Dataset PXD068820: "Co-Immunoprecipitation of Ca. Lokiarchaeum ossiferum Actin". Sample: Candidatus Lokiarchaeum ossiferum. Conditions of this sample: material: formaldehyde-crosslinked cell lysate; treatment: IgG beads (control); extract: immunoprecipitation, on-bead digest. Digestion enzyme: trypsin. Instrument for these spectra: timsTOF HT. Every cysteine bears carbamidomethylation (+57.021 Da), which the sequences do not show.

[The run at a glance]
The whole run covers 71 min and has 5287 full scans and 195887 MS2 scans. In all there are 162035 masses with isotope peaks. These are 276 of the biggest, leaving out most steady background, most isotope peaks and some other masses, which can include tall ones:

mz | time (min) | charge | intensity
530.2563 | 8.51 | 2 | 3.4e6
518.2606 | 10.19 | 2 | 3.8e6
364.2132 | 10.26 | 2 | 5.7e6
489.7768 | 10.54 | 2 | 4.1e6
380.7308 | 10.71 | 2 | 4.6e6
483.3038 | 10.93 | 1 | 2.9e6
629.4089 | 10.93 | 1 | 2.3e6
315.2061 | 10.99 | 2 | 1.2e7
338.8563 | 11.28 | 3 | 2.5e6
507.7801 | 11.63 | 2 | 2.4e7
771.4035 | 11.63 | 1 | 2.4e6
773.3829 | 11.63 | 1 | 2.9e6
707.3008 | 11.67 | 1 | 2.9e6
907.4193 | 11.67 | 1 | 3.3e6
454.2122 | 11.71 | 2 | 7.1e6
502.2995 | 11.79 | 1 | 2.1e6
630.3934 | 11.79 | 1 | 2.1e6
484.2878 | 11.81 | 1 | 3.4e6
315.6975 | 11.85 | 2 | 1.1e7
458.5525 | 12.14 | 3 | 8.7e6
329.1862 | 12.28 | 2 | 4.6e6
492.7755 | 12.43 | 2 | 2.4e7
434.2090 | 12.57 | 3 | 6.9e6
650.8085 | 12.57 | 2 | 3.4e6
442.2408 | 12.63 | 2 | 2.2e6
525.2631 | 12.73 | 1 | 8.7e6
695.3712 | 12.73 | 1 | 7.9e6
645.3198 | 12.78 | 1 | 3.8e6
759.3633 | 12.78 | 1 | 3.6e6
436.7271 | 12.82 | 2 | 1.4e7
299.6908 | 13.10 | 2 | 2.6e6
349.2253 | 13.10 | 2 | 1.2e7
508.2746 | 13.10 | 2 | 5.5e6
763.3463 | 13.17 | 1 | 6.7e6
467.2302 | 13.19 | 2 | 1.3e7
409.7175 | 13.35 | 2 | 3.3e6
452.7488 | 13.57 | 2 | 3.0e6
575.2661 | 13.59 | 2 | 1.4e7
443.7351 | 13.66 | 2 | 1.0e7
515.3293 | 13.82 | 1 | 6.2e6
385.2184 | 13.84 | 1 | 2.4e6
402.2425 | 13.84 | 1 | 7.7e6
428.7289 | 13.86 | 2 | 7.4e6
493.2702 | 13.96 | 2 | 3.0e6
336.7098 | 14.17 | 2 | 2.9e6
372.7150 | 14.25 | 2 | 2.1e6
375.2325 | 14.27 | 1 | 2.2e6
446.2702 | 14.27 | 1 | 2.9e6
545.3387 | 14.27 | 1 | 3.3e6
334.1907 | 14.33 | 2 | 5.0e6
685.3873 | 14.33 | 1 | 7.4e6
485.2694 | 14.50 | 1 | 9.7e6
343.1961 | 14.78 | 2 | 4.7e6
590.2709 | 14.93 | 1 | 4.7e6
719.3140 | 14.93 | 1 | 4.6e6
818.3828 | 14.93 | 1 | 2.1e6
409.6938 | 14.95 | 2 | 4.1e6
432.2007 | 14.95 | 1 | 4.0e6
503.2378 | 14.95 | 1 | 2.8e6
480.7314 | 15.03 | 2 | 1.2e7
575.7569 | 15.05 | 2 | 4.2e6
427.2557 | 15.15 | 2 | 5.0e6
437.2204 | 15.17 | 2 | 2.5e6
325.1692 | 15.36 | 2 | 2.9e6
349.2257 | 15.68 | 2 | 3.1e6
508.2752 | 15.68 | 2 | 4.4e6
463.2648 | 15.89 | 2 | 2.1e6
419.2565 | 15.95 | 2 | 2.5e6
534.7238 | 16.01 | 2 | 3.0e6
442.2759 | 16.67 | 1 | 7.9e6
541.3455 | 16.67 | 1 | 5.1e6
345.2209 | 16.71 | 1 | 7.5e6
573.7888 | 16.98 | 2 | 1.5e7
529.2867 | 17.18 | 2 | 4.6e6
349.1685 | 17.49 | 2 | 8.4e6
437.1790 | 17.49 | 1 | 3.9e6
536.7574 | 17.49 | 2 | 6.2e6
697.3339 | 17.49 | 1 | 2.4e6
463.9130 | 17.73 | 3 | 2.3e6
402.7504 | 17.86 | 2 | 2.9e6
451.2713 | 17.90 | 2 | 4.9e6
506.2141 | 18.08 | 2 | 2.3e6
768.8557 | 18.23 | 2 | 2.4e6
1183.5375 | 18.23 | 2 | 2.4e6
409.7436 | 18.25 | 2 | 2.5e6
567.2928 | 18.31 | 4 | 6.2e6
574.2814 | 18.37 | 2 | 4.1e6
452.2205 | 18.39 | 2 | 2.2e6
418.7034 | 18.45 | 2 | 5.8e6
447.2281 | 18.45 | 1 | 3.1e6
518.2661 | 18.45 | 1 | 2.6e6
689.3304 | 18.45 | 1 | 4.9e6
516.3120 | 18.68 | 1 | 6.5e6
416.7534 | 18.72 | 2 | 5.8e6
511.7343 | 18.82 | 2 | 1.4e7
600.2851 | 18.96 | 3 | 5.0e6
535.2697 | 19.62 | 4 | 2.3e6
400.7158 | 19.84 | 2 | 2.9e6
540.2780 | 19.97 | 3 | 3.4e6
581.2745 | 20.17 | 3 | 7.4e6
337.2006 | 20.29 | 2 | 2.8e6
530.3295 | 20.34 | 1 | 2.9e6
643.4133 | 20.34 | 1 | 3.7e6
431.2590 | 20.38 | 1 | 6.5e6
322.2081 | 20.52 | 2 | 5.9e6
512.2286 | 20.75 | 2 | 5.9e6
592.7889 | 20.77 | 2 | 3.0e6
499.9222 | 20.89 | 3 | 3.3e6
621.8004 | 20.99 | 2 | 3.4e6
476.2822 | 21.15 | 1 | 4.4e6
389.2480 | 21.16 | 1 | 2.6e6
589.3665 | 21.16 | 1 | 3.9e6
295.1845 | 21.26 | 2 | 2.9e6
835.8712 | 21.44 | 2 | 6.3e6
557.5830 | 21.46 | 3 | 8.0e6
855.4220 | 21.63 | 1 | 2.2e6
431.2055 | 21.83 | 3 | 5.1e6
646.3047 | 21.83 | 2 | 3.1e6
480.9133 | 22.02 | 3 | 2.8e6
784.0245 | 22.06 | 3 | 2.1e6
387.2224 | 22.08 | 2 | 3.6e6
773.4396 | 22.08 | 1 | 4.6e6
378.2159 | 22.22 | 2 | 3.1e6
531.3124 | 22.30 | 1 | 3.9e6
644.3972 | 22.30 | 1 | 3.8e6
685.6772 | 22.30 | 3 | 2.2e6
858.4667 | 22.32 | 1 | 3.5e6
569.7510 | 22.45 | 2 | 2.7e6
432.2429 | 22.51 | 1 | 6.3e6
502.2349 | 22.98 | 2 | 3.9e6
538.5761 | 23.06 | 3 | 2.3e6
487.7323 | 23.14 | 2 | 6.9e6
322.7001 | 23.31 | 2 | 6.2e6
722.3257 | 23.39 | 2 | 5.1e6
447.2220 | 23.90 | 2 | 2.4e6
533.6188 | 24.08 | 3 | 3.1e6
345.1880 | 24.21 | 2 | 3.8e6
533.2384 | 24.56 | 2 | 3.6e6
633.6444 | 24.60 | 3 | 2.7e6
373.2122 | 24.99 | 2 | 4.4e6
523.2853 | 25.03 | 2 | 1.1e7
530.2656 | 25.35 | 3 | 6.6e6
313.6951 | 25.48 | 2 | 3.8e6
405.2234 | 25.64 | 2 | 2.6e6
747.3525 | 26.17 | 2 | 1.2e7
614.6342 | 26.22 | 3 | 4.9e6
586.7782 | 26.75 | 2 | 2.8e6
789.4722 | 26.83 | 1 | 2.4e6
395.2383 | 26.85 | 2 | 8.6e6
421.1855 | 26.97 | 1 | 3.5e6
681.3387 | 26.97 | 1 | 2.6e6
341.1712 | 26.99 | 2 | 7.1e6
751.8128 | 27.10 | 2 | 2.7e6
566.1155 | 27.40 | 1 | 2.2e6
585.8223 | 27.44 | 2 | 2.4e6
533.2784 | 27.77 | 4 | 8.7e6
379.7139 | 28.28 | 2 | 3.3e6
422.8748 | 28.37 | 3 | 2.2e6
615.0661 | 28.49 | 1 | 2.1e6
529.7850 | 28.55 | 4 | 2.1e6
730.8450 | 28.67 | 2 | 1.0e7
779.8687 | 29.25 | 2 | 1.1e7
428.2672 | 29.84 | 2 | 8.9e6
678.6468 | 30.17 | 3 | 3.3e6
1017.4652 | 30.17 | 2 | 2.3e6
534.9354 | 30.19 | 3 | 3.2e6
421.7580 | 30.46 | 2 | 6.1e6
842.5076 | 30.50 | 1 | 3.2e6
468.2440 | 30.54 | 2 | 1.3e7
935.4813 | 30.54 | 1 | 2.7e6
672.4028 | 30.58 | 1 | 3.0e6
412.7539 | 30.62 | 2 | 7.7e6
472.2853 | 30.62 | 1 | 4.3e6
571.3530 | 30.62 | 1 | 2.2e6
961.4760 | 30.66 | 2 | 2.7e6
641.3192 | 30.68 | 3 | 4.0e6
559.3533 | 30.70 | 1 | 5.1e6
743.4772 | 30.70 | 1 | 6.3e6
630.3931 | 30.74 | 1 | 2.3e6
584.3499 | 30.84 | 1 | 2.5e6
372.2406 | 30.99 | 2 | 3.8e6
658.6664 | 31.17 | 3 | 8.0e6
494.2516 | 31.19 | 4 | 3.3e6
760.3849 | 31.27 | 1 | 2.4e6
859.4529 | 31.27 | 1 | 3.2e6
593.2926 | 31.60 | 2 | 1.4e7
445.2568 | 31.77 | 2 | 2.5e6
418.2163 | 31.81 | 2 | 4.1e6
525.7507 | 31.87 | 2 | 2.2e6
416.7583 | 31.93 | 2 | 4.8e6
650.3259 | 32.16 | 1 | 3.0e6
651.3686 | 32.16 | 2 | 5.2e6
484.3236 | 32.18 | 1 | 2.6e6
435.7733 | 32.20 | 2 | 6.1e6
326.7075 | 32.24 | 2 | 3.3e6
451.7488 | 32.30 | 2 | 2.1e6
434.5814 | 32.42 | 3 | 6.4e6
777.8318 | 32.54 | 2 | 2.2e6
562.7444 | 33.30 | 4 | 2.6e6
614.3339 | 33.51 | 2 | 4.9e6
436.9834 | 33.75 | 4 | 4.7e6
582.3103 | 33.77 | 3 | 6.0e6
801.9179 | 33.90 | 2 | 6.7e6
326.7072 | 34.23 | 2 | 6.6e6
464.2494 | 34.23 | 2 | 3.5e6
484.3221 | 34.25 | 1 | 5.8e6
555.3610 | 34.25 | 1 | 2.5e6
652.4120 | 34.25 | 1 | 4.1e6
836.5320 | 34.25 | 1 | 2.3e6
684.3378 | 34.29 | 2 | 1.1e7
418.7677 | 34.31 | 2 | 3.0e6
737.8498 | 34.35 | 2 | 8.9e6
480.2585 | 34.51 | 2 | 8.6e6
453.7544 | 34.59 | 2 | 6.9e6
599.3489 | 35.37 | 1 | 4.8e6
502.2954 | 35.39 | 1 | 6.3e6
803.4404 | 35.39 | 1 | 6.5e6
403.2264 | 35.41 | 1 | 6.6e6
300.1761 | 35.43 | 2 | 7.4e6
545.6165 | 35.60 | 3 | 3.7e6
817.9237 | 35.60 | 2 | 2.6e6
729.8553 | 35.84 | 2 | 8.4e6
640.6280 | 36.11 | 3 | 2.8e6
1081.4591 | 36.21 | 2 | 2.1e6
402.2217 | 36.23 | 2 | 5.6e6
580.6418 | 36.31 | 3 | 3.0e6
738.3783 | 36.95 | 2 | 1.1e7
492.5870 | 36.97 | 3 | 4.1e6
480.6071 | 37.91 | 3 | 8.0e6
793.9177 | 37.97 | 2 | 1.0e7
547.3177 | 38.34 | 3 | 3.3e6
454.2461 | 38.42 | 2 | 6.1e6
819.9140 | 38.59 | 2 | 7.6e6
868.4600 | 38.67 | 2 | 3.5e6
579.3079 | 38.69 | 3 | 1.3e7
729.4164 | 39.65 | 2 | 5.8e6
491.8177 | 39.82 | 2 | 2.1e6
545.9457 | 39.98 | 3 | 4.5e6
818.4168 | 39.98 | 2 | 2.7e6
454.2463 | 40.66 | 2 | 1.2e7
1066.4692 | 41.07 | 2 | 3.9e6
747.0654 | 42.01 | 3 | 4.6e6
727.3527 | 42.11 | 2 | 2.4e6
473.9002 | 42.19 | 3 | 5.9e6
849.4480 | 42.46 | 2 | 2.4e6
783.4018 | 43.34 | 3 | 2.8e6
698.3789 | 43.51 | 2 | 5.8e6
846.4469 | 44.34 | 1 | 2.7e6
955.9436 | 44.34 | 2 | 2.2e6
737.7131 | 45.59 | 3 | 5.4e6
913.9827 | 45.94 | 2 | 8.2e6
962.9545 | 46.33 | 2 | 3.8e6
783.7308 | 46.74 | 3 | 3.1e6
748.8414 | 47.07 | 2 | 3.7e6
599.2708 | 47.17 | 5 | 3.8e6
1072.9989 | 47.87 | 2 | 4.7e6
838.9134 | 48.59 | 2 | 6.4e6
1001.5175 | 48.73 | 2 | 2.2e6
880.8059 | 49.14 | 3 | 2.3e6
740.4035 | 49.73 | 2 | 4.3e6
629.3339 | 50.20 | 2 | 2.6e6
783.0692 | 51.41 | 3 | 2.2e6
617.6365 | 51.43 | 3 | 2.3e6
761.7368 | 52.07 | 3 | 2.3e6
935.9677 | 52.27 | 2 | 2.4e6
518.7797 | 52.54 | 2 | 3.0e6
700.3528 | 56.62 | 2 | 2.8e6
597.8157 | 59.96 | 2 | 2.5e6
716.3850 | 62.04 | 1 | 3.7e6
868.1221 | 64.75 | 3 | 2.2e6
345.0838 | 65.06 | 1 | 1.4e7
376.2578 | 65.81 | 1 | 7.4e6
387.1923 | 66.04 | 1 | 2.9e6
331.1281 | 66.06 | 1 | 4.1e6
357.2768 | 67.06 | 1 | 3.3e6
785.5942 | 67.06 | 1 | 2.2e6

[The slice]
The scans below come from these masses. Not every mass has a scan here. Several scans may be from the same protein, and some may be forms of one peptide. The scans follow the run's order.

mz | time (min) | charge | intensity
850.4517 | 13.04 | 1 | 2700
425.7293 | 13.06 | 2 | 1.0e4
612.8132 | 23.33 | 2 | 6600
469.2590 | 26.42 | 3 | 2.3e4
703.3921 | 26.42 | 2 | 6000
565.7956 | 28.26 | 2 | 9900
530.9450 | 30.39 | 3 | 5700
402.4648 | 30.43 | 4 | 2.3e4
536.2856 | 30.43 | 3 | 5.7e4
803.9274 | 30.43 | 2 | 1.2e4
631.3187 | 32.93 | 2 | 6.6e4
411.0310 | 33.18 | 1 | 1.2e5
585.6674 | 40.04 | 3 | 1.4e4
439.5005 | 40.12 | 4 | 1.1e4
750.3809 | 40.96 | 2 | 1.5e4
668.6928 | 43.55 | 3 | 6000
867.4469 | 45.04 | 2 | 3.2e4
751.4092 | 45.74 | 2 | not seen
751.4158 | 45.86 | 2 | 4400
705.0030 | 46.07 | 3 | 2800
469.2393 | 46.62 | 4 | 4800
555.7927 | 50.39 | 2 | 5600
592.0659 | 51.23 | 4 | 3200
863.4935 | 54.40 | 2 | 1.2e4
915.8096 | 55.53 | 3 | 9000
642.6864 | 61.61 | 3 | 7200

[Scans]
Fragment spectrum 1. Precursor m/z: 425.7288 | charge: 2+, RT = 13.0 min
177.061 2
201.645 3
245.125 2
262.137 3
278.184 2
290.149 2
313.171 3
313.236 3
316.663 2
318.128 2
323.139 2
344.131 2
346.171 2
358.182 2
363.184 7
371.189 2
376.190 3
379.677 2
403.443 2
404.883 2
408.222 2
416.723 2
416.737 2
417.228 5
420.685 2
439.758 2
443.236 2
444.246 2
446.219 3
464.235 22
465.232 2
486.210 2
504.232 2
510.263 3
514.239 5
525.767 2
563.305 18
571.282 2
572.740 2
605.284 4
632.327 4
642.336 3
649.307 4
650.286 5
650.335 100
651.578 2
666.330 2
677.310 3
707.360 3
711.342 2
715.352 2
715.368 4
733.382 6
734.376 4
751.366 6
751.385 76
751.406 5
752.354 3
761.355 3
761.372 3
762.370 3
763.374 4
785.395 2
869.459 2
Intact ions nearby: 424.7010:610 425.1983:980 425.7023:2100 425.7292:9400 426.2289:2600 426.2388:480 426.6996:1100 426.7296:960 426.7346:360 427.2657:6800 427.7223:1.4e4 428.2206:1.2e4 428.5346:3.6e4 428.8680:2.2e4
Peak identities: 262.137 -> y2 +DK, 363.184 -> y3 +T, 464.235 -> y4 +T, 563.305 -> y5 +V, 650.335 -> y6 +S, 751.385 -> y7 +T, 376.190 -> y7++, 446.219 -> y4-H2O, 632.327 -> y6-H2O, 316.663 -> y6-H2O++, 733.382 -> y7-H2O, 416.723 -> prec-H2O++, 318.128 -> int(TTD)
Candidate peptides:
1. VTSVTTDK | firm, 99%

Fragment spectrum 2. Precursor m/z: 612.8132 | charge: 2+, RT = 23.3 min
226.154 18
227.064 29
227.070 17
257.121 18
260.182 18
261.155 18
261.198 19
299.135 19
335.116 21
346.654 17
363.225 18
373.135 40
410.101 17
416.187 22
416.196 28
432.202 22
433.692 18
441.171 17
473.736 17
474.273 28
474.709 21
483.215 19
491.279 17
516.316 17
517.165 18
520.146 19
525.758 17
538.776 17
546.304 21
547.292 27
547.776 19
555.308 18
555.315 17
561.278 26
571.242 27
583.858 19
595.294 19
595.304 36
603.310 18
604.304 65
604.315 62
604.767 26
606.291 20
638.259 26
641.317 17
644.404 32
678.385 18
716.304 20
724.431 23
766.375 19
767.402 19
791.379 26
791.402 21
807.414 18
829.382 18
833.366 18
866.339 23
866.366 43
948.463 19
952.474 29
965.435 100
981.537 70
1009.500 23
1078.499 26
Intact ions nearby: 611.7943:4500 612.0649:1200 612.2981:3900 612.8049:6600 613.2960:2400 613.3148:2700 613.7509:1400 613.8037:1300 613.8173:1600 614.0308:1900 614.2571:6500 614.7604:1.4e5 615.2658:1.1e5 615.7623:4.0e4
Peak identities: 724.431 -> y6, 981.537 -> y8 +EQ, 491.279 -> y8++, 555.308 -> y9++ +Q, 373.135 -> b3 +DQE, 638.259 -> b5 +QH, 866.366 -> b7 +VE, 433.692 -> b7++, 965.435 -> b8 +V, 483.215 -> b8++, 1078.499 -> b9 +L, 546.304 -> y9-H2O++, 227.064 -> b2-NH3, 474.709 -> b8-NH3++, 604.304 -> prec-NH3++
Candidate peptides:
1. DQEQHVEVLK | firm, 99%

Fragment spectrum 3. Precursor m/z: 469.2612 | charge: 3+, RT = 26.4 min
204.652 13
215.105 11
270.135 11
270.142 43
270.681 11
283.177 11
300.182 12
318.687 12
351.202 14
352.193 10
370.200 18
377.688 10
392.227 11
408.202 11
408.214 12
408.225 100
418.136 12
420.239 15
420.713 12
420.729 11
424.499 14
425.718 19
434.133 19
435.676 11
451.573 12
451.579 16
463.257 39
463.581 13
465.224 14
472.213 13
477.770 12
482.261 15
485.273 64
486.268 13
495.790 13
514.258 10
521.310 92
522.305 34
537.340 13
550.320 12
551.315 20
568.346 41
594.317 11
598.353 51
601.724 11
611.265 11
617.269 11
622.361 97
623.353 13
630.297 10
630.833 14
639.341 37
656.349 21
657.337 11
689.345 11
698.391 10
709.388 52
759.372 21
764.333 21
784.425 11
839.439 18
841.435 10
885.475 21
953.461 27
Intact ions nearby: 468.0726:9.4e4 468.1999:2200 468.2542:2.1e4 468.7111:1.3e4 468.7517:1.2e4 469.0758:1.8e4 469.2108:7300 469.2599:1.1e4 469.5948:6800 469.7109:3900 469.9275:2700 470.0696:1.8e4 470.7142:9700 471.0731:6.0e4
Peak identities: 351.202 -> y3 +FGK, 408.225 -> y4 +G, 521.310 -> y5 +L, 622.361 -> y6 +T, 709.388 -> y7 +S, 953.461 -> y9 +DE, 639.341 -> y12++ +KPV, 568.346 -> b5, 784.425 -> b7 +ES, 885.475 -> b8 +T, 630.833 -> y12-NH3++, 551.315 -> b5-NH3, 463.257 -> prec-H2O+++, 463.581 -> prec-NH3+++, 215.105 -> int(VD)
Candidate peptides:
1. KKPVDESTLGFGK | firm, 99%

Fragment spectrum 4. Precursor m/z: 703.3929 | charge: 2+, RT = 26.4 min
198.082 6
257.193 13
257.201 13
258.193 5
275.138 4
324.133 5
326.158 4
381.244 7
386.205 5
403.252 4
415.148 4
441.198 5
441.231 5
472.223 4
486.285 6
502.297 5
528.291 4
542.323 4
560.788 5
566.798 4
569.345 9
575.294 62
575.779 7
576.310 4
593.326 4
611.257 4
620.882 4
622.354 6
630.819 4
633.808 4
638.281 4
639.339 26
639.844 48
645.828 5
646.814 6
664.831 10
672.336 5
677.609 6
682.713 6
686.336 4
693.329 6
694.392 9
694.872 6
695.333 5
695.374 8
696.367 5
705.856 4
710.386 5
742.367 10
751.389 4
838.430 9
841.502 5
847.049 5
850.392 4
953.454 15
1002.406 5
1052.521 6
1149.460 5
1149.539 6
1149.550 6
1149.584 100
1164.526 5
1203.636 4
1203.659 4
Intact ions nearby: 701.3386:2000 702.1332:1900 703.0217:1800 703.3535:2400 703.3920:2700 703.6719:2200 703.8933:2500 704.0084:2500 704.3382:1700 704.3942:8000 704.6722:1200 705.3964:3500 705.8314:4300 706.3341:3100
Same neutral mass as scan 3, at another charge and at about the same time. Recurring here: that scan's y6, y9 and y12++.
Peak identities: 622.354 -> y6, 838.430 -> y8 +ES, 953.454 -> y9 +D, 1052.521 -> y10 +V, 1149.584 -> y11 +P, 575.294 -> y11++, 639.339 -> y12++ +K, 257.201 -> b2 +KK, 528.291 -> b10++, 630.819 -> y12-NH3++, 694.392 -> prec-H2O++, 694.872 -> prec-NH3++, 441.198 -> int(PVDE), 695.374 -> prec-NH3++ M+1
Candidate peptides:
1. KKPVDESTLGFGK | firm, 99%

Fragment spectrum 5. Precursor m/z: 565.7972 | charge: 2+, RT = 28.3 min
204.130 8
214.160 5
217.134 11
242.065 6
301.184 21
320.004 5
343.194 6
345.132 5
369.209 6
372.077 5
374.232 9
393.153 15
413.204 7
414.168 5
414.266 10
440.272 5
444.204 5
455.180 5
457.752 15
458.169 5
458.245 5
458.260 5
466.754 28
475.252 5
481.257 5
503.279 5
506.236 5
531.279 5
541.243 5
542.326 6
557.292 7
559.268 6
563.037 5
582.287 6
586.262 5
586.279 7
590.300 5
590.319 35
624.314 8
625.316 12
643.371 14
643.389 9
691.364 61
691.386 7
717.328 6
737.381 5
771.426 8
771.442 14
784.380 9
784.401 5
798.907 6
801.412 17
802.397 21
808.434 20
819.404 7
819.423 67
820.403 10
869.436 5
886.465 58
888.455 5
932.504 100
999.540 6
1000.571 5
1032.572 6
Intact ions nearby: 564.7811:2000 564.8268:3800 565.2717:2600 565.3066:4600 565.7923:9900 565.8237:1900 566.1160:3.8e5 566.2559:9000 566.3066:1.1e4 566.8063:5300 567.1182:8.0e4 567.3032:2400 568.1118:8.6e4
Peak identities: 204.130 -> y2 +GK, 301.184 -> y3 +P, 414.266 -> y4 +L, 542.326 -> y5 +Q, 643.371 -> y6 +T, 771.442 -> y7 +Q, 886.465 -> y8 +D, 999.540 -> y9 +I, 717.328 -> b6, 869.436 -> y8-NH3, 217.134 -> a2, 557.292 -> prec-NH3++
Candidate peptides:
1. MIDQTQLPGK | firm, 99%

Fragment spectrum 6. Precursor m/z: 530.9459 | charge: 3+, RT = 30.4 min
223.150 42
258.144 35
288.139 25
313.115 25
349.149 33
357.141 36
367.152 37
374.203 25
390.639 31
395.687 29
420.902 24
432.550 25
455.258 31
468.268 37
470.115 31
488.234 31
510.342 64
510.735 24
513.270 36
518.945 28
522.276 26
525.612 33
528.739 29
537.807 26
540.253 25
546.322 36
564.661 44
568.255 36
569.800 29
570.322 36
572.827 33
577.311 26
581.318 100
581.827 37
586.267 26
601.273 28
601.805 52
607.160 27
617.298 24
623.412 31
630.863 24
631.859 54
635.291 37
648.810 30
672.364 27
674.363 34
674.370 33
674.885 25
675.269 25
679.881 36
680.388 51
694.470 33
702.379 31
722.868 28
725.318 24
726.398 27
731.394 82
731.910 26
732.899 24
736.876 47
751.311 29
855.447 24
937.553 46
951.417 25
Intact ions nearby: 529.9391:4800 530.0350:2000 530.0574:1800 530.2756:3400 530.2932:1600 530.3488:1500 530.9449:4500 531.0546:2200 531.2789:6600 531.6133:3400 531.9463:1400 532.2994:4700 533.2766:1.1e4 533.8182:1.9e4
Peak identities: 510.342 -> y4, 623.412 -> y5 +L, 694.470 -> y6 +A, 937.553 -> y8 +DQ, 537.807 -> y9++ +H, 581.318 -> y10++ +S, 630.863 -> y11++ +V, 674.370 -> y12++ +S, 731.394 -> y13++ +N, 722.868 -> b13++, 313.115 -> b3-H2O, 751.311 -> b7-H2O, 601.273 -> b11-NH3++
Candidate peptides:
1. ENSVSHDQALHLLK | firm, 99%

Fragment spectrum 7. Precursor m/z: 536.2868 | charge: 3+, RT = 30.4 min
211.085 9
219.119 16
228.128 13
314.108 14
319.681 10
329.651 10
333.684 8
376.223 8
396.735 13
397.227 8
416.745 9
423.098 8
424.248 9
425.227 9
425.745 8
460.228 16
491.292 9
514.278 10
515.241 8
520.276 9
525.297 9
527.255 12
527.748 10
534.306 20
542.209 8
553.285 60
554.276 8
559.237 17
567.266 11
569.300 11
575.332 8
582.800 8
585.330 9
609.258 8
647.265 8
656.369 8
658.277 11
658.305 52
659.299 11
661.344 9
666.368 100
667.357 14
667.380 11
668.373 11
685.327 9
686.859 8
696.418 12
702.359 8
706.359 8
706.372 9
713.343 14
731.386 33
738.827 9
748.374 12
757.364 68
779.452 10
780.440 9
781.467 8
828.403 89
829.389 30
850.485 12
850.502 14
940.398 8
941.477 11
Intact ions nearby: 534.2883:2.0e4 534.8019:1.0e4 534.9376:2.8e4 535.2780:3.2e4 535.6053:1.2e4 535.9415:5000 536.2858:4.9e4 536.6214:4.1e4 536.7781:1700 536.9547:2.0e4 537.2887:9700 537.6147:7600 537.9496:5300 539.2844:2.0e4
Peak identities: 559.237 -> y4, 658.305 -> y5 +V, 329.651 -> y5++, 757.364 -> y6 +V, 828.403 -> y7 +A, 941.477 -> y8 +I, 425.227 -> b4, 553.285 -> b5 +Q, 666.368 -> b6 +L, 333.684 -> b6++, 779.452 -> b7 +I, 850.485 -> b8 +A, 425.745 -> b8++, 542.209 -> y4-NH3, 416.745 -> b8-H2O++
Candidate peptides:
1. NRPGQLIAVVCHDK | firm, 99%

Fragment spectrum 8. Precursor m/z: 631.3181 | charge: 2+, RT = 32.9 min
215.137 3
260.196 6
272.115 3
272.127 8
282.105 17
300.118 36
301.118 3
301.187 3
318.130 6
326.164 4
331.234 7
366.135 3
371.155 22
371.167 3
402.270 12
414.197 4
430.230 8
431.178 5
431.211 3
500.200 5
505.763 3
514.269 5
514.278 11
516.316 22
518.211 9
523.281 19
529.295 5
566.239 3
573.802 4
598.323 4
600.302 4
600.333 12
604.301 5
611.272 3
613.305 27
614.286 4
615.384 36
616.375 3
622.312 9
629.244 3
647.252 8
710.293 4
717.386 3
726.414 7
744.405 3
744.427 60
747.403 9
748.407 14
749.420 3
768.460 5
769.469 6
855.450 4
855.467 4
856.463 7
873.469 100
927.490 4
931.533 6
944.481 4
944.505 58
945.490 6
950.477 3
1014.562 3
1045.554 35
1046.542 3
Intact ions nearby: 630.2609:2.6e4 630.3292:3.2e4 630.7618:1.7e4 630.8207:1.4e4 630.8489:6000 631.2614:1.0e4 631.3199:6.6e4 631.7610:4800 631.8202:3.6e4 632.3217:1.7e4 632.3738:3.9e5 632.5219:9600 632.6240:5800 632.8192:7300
Peak identities: 260.196 -> y2 +LK, 744.427 -> y6, 873.469 -> y7 +E, 518.211 -> b5, 726.414 -> y6-H2O, 371.155 -> b4-H2O, 500.200 -> b5-H2O, 629.244 -> b6-NH3, 622.312 -> prec-H2O++, 300.118 -> int(TSE-H2O), 318.130 -> int(TSE)
Candidate peptides:
1. EATSEQLENLK | fair, 70%

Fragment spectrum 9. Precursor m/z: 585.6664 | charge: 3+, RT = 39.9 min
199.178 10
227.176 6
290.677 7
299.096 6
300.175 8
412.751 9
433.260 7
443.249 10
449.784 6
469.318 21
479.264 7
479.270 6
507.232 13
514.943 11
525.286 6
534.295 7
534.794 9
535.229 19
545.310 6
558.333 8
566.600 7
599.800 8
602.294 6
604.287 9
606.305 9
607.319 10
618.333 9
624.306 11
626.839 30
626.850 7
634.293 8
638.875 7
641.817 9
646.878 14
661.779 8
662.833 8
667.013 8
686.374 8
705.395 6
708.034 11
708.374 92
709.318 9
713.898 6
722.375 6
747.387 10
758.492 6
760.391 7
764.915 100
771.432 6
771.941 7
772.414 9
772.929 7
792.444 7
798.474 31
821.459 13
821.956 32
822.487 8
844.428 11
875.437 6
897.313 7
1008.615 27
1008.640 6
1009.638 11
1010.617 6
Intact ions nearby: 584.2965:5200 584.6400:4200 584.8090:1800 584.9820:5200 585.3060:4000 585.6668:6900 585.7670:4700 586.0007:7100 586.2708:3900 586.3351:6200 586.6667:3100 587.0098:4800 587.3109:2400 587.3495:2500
Peak identities: 469.318 -> y4, 798.474 -> y7 +TVE, 1008.615 -> y9 +PI, 646.878 -> y11++ +HF, 821.459 -> y14++ +VYS, 747.387 -> b6, 844.428 -> b7 +P, 479.264 -> b8++ +I, 290.677 -> y5-H2O++
Candidate peptides:
1. IVYSHFPITVEPPKK | good, 90%

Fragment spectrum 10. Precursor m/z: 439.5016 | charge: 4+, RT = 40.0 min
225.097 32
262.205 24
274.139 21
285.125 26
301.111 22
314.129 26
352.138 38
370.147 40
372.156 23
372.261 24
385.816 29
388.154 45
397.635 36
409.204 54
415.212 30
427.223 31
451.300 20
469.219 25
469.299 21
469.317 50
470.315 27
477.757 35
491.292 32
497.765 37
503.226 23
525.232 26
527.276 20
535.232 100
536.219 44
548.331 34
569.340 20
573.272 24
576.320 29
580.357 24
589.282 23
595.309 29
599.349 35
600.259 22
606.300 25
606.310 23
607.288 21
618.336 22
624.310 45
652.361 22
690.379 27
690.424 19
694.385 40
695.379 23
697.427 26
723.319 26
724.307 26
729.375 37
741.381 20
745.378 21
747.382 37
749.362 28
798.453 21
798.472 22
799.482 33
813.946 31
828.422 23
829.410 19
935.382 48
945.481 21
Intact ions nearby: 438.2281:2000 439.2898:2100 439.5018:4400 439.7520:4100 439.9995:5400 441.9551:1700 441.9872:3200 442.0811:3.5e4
The same neutral mass as scan 9, at another charge and at about the same time. Recurring here: scan 9's b6, y4 and y7.
Peak identities: 372.261 -> y3 +PKK, 469.317 -> y4 +P, 697.427 -> y6 +VE, 798.472 -> y7 +T, 690.379 -> y12++, 747.382 -> b6, 451.300 -> y4-H2O, 569.340 -> y10-H2O++, 729.375 -> b6-H2O
Candidate peptides:
1. IVYSHFPITVEPPKK | good, 90%

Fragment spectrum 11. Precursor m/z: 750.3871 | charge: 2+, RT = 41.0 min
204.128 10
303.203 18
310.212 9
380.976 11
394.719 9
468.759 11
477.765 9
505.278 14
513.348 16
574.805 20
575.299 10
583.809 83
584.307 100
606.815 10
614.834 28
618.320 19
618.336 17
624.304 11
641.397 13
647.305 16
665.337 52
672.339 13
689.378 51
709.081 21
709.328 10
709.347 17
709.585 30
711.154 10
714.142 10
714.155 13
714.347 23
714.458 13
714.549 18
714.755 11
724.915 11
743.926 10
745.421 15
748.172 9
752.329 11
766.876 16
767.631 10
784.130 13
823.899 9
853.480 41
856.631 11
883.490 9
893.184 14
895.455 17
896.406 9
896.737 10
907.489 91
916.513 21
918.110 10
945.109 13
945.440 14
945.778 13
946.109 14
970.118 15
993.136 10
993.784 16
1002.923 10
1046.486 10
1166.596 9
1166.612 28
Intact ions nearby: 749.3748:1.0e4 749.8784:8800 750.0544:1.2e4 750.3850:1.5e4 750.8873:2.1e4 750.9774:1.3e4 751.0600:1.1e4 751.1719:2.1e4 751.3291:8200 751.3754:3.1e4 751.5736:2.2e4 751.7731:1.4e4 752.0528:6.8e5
Peak identities: 303.203 -> y3 +VGK, 513.348 -> y5 +PI, 641.397 -> y7 +GA, 853.480 -> y9 +PD, 477.765 -> y10++ +T, 1166.612 -> y12 +PD, 583.809 -> y12++, 665.337 -> y13++ +Y, 647.305 -> b6, 468.759 -> y10-H2O++, 574.805 -> y12-H2O++, 575.299 -> y12-NH3++, 310.212 -> int(PIV), 584.307 -> y12++ M+1
Candidate peptides:
1. GLYPDTPDGAPIVGK | firm, 99%

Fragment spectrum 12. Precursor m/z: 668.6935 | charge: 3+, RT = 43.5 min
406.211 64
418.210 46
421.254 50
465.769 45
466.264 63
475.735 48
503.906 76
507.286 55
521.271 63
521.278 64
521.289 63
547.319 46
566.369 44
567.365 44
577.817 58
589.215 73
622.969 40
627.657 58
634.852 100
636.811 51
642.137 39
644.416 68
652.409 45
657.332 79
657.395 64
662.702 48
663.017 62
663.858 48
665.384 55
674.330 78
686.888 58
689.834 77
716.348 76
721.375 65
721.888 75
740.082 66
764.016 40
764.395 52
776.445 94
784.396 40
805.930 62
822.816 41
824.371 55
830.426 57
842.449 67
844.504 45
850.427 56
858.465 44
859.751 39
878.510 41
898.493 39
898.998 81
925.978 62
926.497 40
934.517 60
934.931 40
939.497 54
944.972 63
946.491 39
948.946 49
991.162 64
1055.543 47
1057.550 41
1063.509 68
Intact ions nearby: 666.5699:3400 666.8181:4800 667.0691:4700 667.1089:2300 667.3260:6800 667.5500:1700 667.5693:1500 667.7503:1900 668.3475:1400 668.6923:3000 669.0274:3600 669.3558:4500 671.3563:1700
Peak identities: 850.427 -> y8, 898.493 -> y16++, 421.254 -> b4, 776.445 -> b7 +QNI, 521.278 -> b9++ +HQ, 577.817 -> b10++ +L, 663.858 -> b12++ +TA, 721.375 -> b13++ +D, 946.491 -> y9-NH3, 662.702 -> prec-H2O+++, 663.017 -> prec-NH3+++, 898.998 -> y16++ M+1
Candidate peptides:
1. HALVQNIHQLTADFPATK | good, 90%

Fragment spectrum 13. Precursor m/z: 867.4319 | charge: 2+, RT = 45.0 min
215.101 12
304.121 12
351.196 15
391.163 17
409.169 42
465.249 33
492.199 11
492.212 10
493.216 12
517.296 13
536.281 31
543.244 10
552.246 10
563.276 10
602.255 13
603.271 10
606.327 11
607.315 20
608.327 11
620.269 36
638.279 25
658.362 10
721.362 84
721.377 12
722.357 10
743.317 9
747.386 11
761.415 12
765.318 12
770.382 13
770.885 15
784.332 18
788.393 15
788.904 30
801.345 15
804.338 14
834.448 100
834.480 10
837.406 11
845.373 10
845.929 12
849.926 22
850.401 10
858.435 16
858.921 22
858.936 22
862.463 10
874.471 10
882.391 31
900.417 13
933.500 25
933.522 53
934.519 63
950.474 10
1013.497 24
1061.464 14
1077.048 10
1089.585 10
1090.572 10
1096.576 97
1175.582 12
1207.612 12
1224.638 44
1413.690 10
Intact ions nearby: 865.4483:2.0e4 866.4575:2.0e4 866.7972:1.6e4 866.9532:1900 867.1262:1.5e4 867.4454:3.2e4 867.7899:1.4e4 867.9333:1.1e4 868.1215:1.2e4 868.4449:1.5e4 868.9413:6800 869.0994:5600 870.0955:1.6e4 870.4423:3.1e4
Peak identities: 465.249 -> y5, 536.281 -> y6 +A, 607.315 -> y7 +A, 721.362 -> y8 +N, 834.448 -> y9 +I, 933.522 -> y10 +V, 1096.576 -> y11 +Y, 1224.638 -> y12 +Q, 788.393 -> y15++ +YST, 409.169 -> b4, 638.279 -> b6 +TQ, 801.345 -> b7 +Y, 900.417 -> b8 +V, 1013.497 -> b9 +I, 1207.612 -> y12-NH3, 391.163 -> b4-H2O, 492.212 -> b5-H2O, 620.269 -> b6-H2O, 882.391 -> b8-H2O, 858.435 -> prec-H2O++, 858.921 -> prec-NH3++, 858.936 -> prec-H2O++ M+1, 934.519 -> y10 M+1
Candidate peptides:
1. GTYSTQYVINAAGGFGK | firm, 99%

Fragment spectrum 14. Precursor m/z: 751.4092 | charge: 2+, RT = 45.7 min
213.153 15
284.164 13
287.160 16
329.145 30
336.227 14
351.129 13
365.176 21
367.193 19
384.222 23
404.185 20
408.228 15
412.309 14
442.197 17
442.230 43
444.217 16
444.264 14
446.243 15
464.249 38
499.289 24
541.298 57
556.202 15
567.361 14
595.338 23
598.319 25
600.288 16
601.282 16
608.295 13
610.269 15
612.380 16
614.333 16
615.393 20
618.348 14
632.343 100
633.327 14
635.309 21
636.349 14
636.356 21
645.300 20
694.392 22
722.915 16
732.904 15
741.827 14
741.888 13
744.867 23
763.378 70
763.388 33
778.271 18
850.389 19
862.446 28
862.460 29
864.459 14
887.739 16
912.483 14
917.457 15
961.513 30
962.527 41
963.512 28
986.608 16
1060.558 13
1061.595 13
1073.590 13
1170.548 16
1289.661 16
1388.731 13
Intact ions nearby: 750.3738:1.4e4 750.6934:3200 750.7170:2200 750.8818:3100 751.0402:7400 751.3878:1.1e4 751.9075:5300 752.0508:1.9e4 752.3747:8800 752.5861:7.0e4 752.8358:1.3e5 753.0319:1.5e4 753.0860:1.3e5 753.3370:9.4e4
Peak identities: 367.193 -> y3 +YGK, 464.249 -> y4 +P, 632.343 -> y6 +PA, 763.378 -> y7 +M, 862.446 -> y8 +V, 961.513 -> y9 +V, 1289.661 -> y13, 1388.731 -> y14 +V, 442.230 -> b5, 541.298 -> b6 +V, 329.145 -> int(VGGD)
Candidate peptides:
1. LVGGDVVVMPAPYGK | firm, 99%

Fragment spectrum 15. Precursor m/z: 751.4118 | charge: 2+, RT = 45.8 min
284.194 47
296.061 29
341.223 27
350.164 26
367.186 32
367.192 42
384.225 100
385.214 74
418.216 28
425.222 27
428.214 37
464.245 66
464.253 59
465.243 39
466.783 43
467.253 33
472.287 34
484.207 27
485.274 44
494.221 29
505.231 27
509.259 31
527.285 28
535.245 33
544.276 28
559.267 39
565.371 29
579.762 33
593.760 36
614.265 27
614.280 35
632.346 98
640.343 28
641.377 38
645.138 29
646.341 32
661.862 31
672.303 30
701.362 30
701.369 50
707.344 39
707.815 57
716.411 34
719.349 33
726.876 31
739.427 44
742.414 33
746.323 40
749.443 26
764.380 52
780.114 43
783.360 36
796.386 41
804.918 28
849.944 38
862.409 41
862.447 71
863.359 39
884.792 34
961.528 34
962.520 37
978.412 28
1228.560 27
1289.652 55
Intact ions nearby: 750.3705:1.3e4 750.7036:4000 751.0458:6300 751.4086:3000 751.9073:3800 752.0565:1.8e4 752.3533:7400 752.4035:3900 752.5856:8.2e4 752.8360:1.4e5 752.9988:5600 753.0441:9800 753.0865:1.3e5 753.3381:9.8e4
The same precursor as scan 14 and at about the same time. Shared peaks include scan 14's y3, y4, y6, y8, y9 and y13.
Peak identities: 367.192 -> y3 +YGK, 464.253 -> y4 +P, 632.346 -> y6 +PA, 862.447 -> y8 +VM, 961.528 -> y9 +V, 1289.652 -> y13, 739.427 -> b8, 350.164 -> y3-NH3, 742.414 -> prec-H2O++
Candidate peptides:
1. LVGGDVVVMPAPYGK | firm, 99%

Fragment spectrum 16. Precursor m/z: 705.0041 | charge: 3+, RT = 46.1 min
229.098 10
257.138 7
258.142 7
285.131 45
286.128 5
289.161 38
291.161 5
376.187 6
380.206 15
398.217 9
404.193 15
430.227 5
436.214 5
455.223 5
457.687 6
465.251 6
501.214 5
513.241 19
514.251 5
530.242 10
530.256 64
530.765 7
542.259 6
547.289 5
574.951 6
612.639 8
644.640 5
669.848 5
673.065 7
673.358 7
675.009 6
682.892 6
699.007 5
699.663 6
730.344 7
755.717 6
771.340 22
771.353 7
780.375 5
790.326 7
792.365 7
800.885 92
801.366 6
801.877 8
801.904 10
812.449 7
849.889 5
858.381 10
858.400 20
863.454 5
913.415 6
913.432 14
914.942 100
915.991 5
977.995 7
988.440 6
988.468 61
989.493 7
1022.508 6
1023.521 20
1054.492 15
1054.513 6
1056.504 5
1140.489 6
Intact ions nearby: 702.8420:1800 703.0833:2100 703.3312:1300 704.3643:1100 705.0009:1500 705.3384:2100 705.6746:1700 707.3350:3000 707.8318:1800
Peak identities: 289.161 -> y2 +NR, 404.193 -> y3 +D, 790.326 -> y6 +PCE, 530.256 -> y8++ +IR, 800.885 -> y13++, 858.400 -> y14++ +D, 914.942 -> y15++ +L, 988.468 -> y16++ +F, 285.131 -> b2 +HF, 398.217 -> b3 +L, 513.241 -> b4 +D, 1054.513 -> b9, 792.365 -> y13-NH3++, 849.889 -> y14-NH3++, 380.206 -> b3-H2O, 257.138 -> a2, 699.007 -> prec-H2O+++, 376.187 -> int(FLD)
Candidate peptides:
1. HFLDPMVVDIRPCEDNR | firm, 99%

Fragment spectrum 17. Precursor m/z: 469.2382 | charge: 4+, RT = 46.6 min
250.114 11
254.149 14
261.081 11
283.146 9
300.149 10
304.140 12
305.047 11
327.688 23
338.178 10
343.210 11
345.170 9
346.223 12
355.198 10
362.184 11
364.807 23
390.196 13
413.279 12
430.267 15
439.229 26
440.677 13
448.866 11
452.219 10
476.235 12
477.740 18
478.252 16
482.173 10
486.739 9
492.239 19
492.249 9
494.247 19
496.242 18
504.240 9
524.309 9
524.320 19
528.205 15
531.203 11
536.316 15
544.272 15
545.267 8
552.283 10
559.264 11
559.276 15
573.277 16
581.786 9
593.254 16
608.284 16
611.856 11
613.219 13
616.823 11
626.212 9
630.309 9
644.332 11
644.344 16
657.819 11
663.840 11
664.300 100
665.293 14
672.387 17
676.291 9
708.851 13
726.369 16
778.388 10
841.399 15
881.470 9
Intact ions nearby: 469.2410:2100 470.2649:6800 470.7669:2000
Peak identities: 726.369 -> y6, 841.399 -> y7 +D, 477.740 -> y8++ +L, 559.276 -> y9++ +Y, 708.851 -> y12++ +EGL, 345.170 -> b4, 644.332 -> b7 +IEG
Candidate peptides:
1. ISSGIEGLYLDFHAHSK | good, 90%

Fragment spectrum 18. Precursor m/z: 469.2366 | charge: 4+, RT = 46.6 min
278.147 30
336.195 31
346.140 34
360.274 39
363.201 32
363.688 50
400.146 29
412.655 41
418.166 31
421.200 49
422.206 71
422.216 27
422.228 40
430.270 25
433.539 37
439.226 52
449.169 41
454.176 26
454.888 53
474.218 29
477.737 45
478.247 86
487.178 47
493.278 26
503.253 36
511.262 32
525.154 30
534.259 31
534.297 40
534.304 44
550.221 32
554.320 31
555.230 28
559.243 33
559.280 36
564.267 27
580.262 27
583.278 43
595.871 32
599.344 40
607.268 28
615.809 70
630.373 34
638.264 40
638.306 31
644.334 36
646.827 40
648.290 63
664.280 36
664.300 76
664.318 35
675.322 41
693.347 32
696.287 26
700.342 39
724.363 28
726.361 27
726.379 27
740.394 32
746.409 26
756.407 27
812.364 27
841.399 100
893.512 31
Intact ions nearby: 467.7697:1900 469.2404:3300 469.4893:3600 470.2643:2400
Same precursor as scan 17 and at about the same time. Recurring here: scan 17's b7, y6, y7, y8++ and y9++.
Peak identities: 726.361 -> y6, 363.688 -> y6++, 841.399 -> y7 +D, 421.200 -> y7++, 477.737 -> y8++ +L, 559.280 -> y9++ +Y, 615.809 -> y10++ +L, 644.334 -> b7, 700.342 -> y12-NH3++
Candidate peptides:
1. ISSGIEGLYLDFHAHSK | good, 90%

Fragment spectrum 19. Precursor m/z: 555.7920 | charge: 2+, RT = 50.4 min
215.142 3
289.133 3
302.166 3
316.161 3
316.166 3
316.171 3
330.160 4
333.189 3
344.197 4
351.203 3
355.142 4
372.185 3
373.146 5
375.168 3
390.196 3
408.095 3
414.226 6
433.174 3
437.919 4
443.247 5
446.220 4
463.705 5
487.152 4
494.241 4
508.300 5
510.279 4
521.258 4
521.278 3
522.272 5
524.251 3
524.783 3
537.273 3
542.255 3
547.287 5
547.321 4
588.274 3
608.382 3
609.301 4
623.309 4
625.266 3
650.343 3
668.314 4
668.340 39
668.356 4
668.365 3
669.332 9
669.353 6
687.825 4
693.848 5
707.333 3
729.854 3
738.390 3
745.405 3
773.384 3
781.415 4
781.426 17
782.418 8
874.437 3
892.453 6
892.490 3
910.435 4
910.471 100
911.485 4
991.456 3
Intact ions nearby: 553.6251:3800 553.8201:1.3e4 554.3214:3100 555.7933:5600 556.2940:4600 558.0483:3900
Peak identities: 333.189 -> y2 +WK, 521.278 -> y4 +ST, 668.340 -> y5 +F, 781.426 -> y6 +I, 910.471 -> y7 +E, 330.160 -> b3 +SIE, 443.247 -> b4 +I, 316.166 -> y2-NH3, 892.453 -> y7-H2O, 302.166 -> a3, 547.287 -> prec-NH3++, 375.168 -> int(STW)
Candidate peptides:
1. SIEIFSTWK | firm, 99%

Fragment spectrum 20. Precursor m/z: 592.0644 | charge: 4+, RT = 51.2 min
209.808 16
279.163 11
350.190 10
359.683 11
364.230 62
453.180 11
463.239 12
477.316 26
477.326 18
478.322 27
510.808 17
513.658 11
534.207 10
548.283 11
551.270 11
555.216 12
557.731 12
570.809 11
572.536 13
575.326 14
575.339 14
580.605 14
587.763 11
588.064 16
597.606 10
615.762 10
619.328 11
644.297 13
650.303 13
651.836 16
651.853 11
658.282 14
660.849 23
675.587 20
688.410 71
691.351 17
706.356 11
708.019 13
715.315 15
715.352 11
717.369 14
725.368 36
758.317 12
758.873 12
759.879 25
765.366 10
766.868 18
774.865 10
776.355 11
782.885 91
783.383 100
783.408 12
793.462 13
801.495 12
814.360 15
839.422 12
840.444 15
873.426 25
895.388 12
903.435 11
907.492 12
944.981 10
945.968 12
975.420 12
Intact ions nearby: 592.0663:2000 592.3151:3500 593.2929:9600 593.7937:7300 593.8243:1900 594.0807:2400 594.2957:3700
Peak identities: no ion series assigned
Candidate peptides: not identified

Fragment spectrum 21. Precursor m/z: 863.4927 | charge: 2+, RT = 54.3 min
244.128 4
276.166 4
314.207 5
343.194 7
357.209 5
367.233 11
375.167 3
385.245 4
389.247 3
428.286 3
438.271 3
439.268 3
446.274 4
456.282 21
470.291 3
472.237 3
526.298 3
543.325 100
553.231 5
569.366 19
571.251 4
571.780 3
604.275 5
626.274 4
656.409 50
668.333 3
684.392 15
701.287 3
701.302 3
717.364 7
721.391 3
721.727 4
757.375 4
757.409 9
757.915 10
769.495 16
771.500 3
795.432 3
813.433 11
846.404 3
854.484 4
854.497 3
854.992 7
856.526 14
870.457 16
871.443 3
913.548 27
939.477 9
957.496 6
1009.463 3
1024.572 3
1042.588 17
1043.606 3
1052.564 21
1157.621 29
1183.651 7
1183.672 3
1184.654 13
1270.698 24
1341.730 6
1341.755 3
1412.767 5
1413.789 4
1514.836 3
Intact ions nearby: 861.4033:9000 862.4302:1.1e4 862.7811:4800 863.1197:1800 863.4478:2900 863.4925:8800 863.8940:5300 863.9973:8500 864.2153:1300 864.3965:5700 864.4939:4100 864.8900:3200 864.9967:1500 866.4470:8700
Peak identities: 276.166 -> y2 +TR, 389.247 -> y3 +I, 446.274 -> y4 +G, 543.325 -> y5 +P, 656.409 -> y6 +L, 769.495 -> y7 +I, 856.526 -> y8 +S, 913.548 -> y9 +G, 1042.588 -> y10 +E, 1157.621 -> y11 +D, 1270.698 -> y12 +L, 1341.730 -> y13 +A, 1412.767 -> y14 +A, 757.409 -> y15++ +T, 314.207 -> b3 +VIT, 385.245 -> b4 +A, 456.282 -> b5 +A, 569.366 -> b6 +L, 684.392 -> b7 +D, 813.433 -> b8 +E, 870.457 -> b9 +G, 957.496 -> b10 +S, 1183.651 -> b12 +IL, 526.298 -> y5-NH3, 1024.572 -> y10-H2O, 367.233 -> b4-H2O, 438.271 -> b5-H2O, 795.432 -> b8-H2O, 939.477 -> b10-H2O, 1052.564 -> b11-H2O, 428.286 -> a5, 854.484 -> prec-H2O++, 244.128 -> int(TAA), 757.915 -> y15++ M+1, 854.992 -> prec-H2O++ M+1
Candidate peptides:
1. VITAALDEGSILPGITR | firm, 99%

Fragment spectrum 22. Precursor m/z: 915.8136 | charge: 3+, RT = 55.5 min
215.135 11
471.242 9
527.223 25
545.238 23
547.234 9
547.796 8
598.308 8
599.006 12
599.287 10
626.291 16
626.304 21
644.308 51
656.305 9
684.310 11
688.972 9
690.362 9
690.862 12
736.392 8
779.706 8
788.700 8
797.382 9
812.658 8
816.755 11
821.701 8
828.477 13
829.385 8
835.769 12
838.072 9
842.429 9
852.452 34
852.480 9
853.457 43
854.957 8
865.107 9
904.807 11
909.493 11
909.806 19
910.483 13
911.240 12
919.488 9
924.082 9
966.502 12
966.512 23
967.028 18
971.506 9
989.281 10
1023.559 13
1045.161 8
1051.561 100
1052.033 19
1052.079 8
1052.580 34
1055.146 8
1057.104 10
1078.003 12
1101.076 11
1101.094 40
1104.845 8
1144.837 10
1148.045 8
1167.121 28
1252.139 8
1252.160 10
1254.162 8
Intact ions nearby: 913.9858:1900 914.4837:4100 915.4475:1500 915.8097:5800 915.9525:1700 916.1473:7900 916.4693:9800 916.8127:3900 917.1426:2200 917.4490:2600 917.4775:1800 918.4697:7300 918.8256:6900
Peak identities: 828.477 -> y8, 547.796 -> y10++ +HE, 690.362 -> y13++ +PTS, 852.452 -> y16++ +PIN, 966.512 -> y18++ +DL, 1051.561 -> y20++ +GL, 1101.094 -> y21++ +V, 1252.139 -> y24++ +GNM, 545.238 -> b5, 644.308 -> b6 +V, 527.223 -> b5-H2O, 626.291 -> b6-H2O, 797.382 -> b8-NH3, 909.806 -> prec-H2O+++, 690.862 -> y13++ M+1
Candidate peptides:
1. EIGNMVGLDLPINPTSHEAAITEPVK | good, 90%

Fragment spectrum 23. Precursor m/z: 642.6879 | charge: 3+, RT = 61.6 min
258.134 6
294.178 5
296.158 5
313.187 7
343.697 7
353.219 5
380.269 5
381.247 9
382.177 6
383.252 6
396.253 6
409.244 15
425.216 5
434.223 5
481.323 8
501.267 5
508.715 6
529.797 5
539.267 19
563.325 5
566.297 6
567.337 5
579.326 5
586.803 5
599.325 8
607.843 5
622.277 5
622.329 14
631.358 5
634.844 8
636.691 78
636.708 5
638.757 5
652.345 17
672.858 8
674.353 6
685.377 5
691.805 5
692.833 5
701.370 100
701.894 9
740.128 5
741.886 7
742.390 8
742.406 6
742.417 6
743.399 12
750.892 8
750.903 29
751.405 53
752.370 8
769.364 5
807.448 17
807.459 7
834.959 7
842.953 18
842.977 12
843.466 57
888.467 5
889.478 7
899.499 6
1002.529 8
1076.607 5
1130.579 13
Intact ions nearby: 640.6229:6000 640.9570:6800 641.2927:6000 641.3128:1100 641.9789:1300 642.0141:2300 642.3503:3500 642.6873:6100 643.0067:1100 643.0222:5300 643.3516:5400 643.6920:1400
Peak identities: 294.178 -> y2 +FK, 425.216 -> y3 +M, 539.267 -> y4 +N, 652.345 -> y5 +L, 751.405 -> y6 +V, 888.467 -> y7 +H, 1002.529 -> y8 +N, 1130.579 -> y9 +Q, 622.329 -> y10++ +L, 672.858 -> y11++ +T, 701.370 -> y12++ +G, 750.903 -> y13++ +V, 807.448 -> y14++ +L, 842.953 -> y15++ +A, 899.499 -> y16++ +I, 313.187 -> b3 +QIA, 741.886 -> y13-H2O++, 742.390 -> y13-NH3++, 296.158 -> b3-NH3, 409.244 -> b4-NH3, 579.326 -> b11-H2O++, 742.417 -> b14-H2O++, 636.691 -> prec-H2O+++
Candidate peptides:
1. QIALVGTLQNHVLNMFK | firm, 99%

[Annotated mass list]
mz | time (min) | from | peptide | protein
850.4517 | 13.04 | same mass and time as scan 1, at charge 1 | VTSVTTDK | D-amino acid dehydrogenase (A0ABY6HYB0)
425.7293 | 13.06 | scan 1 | VTSVTTDK | D-amino acid dehydrogenase (A0ABY6HYB0)
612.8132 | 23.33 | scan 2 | DQEQHVEVLK | Pyridinium-3,5-bisthiocarboxylic acid mononucleotide nickel insertion protein (A0ABY6HXU3)
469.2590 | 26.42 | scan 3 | KKPVDESTLGFGK | Branched-chain-amino-acid aminotransferase (A0ABY6HNS4)
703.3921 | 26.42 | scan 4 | KKPVDESTLGFGK | Branched-chain-amino-acid aminotransferase (A0ABY6HNS4)
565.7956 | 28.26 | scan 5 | MIDQTQLPGK | Putative methylthioribose-1-phosphate isomerase (A0ABY6HVN6)
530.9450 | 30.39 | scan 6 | ENSVSHDQALHLLK | VWFA domain-containing protein (A0ABY6HU61)
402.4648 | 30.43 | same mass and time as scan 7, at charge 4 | NRPGQLIAVVCHDK | Pyridinium-3,5-bisthiocarboxylic acid mononucleotide nickel insertion protein (A0ABY6HXU3)
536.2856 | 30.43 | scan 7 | NRPGQLIAVVCHDK | Pyridinium-3,5-bisthiocarboxylic acid mononucleotide nickel insertion protein (A0ABY6HXU3)
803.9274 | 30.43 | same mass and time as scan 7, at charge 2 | NRPGQLIAVVCHDK | Pyridinium-3,5-bisthiocarboxylic acid mononucleotide nickel insertion protein (A0ABY6HXU3)
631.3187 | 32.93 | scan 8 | EATSEQLENLK (uncertain) | magnesium chelatase (A0ABY6HX10), if the peptide is right
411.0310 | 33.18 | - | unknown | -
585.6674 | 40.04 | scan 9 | IVYSHFPITVEPPKK | 50S ribosomal protein L6 (A0ABY6HUS0)
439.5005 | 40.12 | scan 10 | IVYSHFPITVEPPKK | 50S ribosomal protein L6 (A0ABY6HUS0)
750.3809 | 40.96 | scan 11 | GLYPDTPDGAPIVGK | D-amino acid dehydrogenase (A0ABY6HYB0)
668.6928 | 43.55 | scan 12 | HALVQNIHQLTADFPATK | VWFA domain-containing protein (A0ABY6HU61)
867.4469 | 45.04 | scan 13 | GTYSTQYVINAAGGFGK | D-amino acid dehydrogenase (A0ABY6HYB0)
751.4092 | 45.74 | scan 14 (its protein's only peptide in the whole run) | LVGGDVVVMPAPYGK | Ribulose bisphosphate carboxylase (A0ABY6HVK5) (rests on one peptide)
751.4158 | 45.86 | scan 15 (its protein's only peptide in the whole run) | LVGGDVVVMPAPYGK | Ribulose bisphosphate carboxylase (A0ABY6HVK5) (rests on one peptide)
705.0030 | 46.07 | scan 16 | HFLDPMVVDIRPCEDNR | D-amino acid dehydrogenase (A0ABY6HYB0)
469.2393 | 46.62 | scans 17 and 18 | ISSGIEGLYLDFHAHSK | Pyridinium-3,5-bisthiocarboxylic acid mononucleotide nickel insertion protein (A0ABY6HXU3)
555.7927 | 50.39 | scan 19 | SIEIFSTWK | D-amino acid dehydrogenase (A0ABY6HYB0)
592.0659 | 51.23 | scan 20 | unknown | -
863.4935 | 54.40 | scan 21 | VITAALDEGSILPGITR | Branched-chain-amino-acid aminotransferase (A0ABY6HNS4)
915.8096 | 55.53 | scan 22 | EIGNMVGLDLPINPTSHEAAITEPVK | D-amino acid dehydrogenase (A0ABY6HYB0)
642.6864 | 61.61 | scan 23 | QIALVGTLQNHVLNMFK | 50S ribosomal protein L6 (A0ABY6HUS0)

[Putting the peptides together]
- Scans 1, 11, 13, 16, 19 and 22: 6 peptides of D-amino acid dehydrogenase (NEF87_004804, A0ABY6HYB0). These scans cover residues 66-74, 183-250 and 314-328 of its 388 residues.
- Scans 2, 7, 17 and 18: 3 peptides of Pyridinium-3,5-bisthiocarboxylic acid mononucleotide nickel insertion protein (NEF87_003659, A0ABY6HXU3). These scans cover residues 57-83 and 366-379 of its 470 residues.
- Scans 3, 4 and 21: 2 peptides of Branched-chain-amino-acid aminotransferase (NEF87_001448, A0ABY6HNS4). These scans cover residues 13-25 and 243-259 of its 353 residues.
- Scans 6 and 12: 2 peptides of VWFA domain-containing protein (NEF87_003241, A0ABY6HU61). These scans cover residues 73-86 and 152-169 of its 567 residues.
- Scans 9, 10 and 23: 2 peptides of 50S ribosomal protein L6 (NEF87_003552, A0ABY6HUS0). These scans cover residues 66-82 and 94-108 of its 193 residues.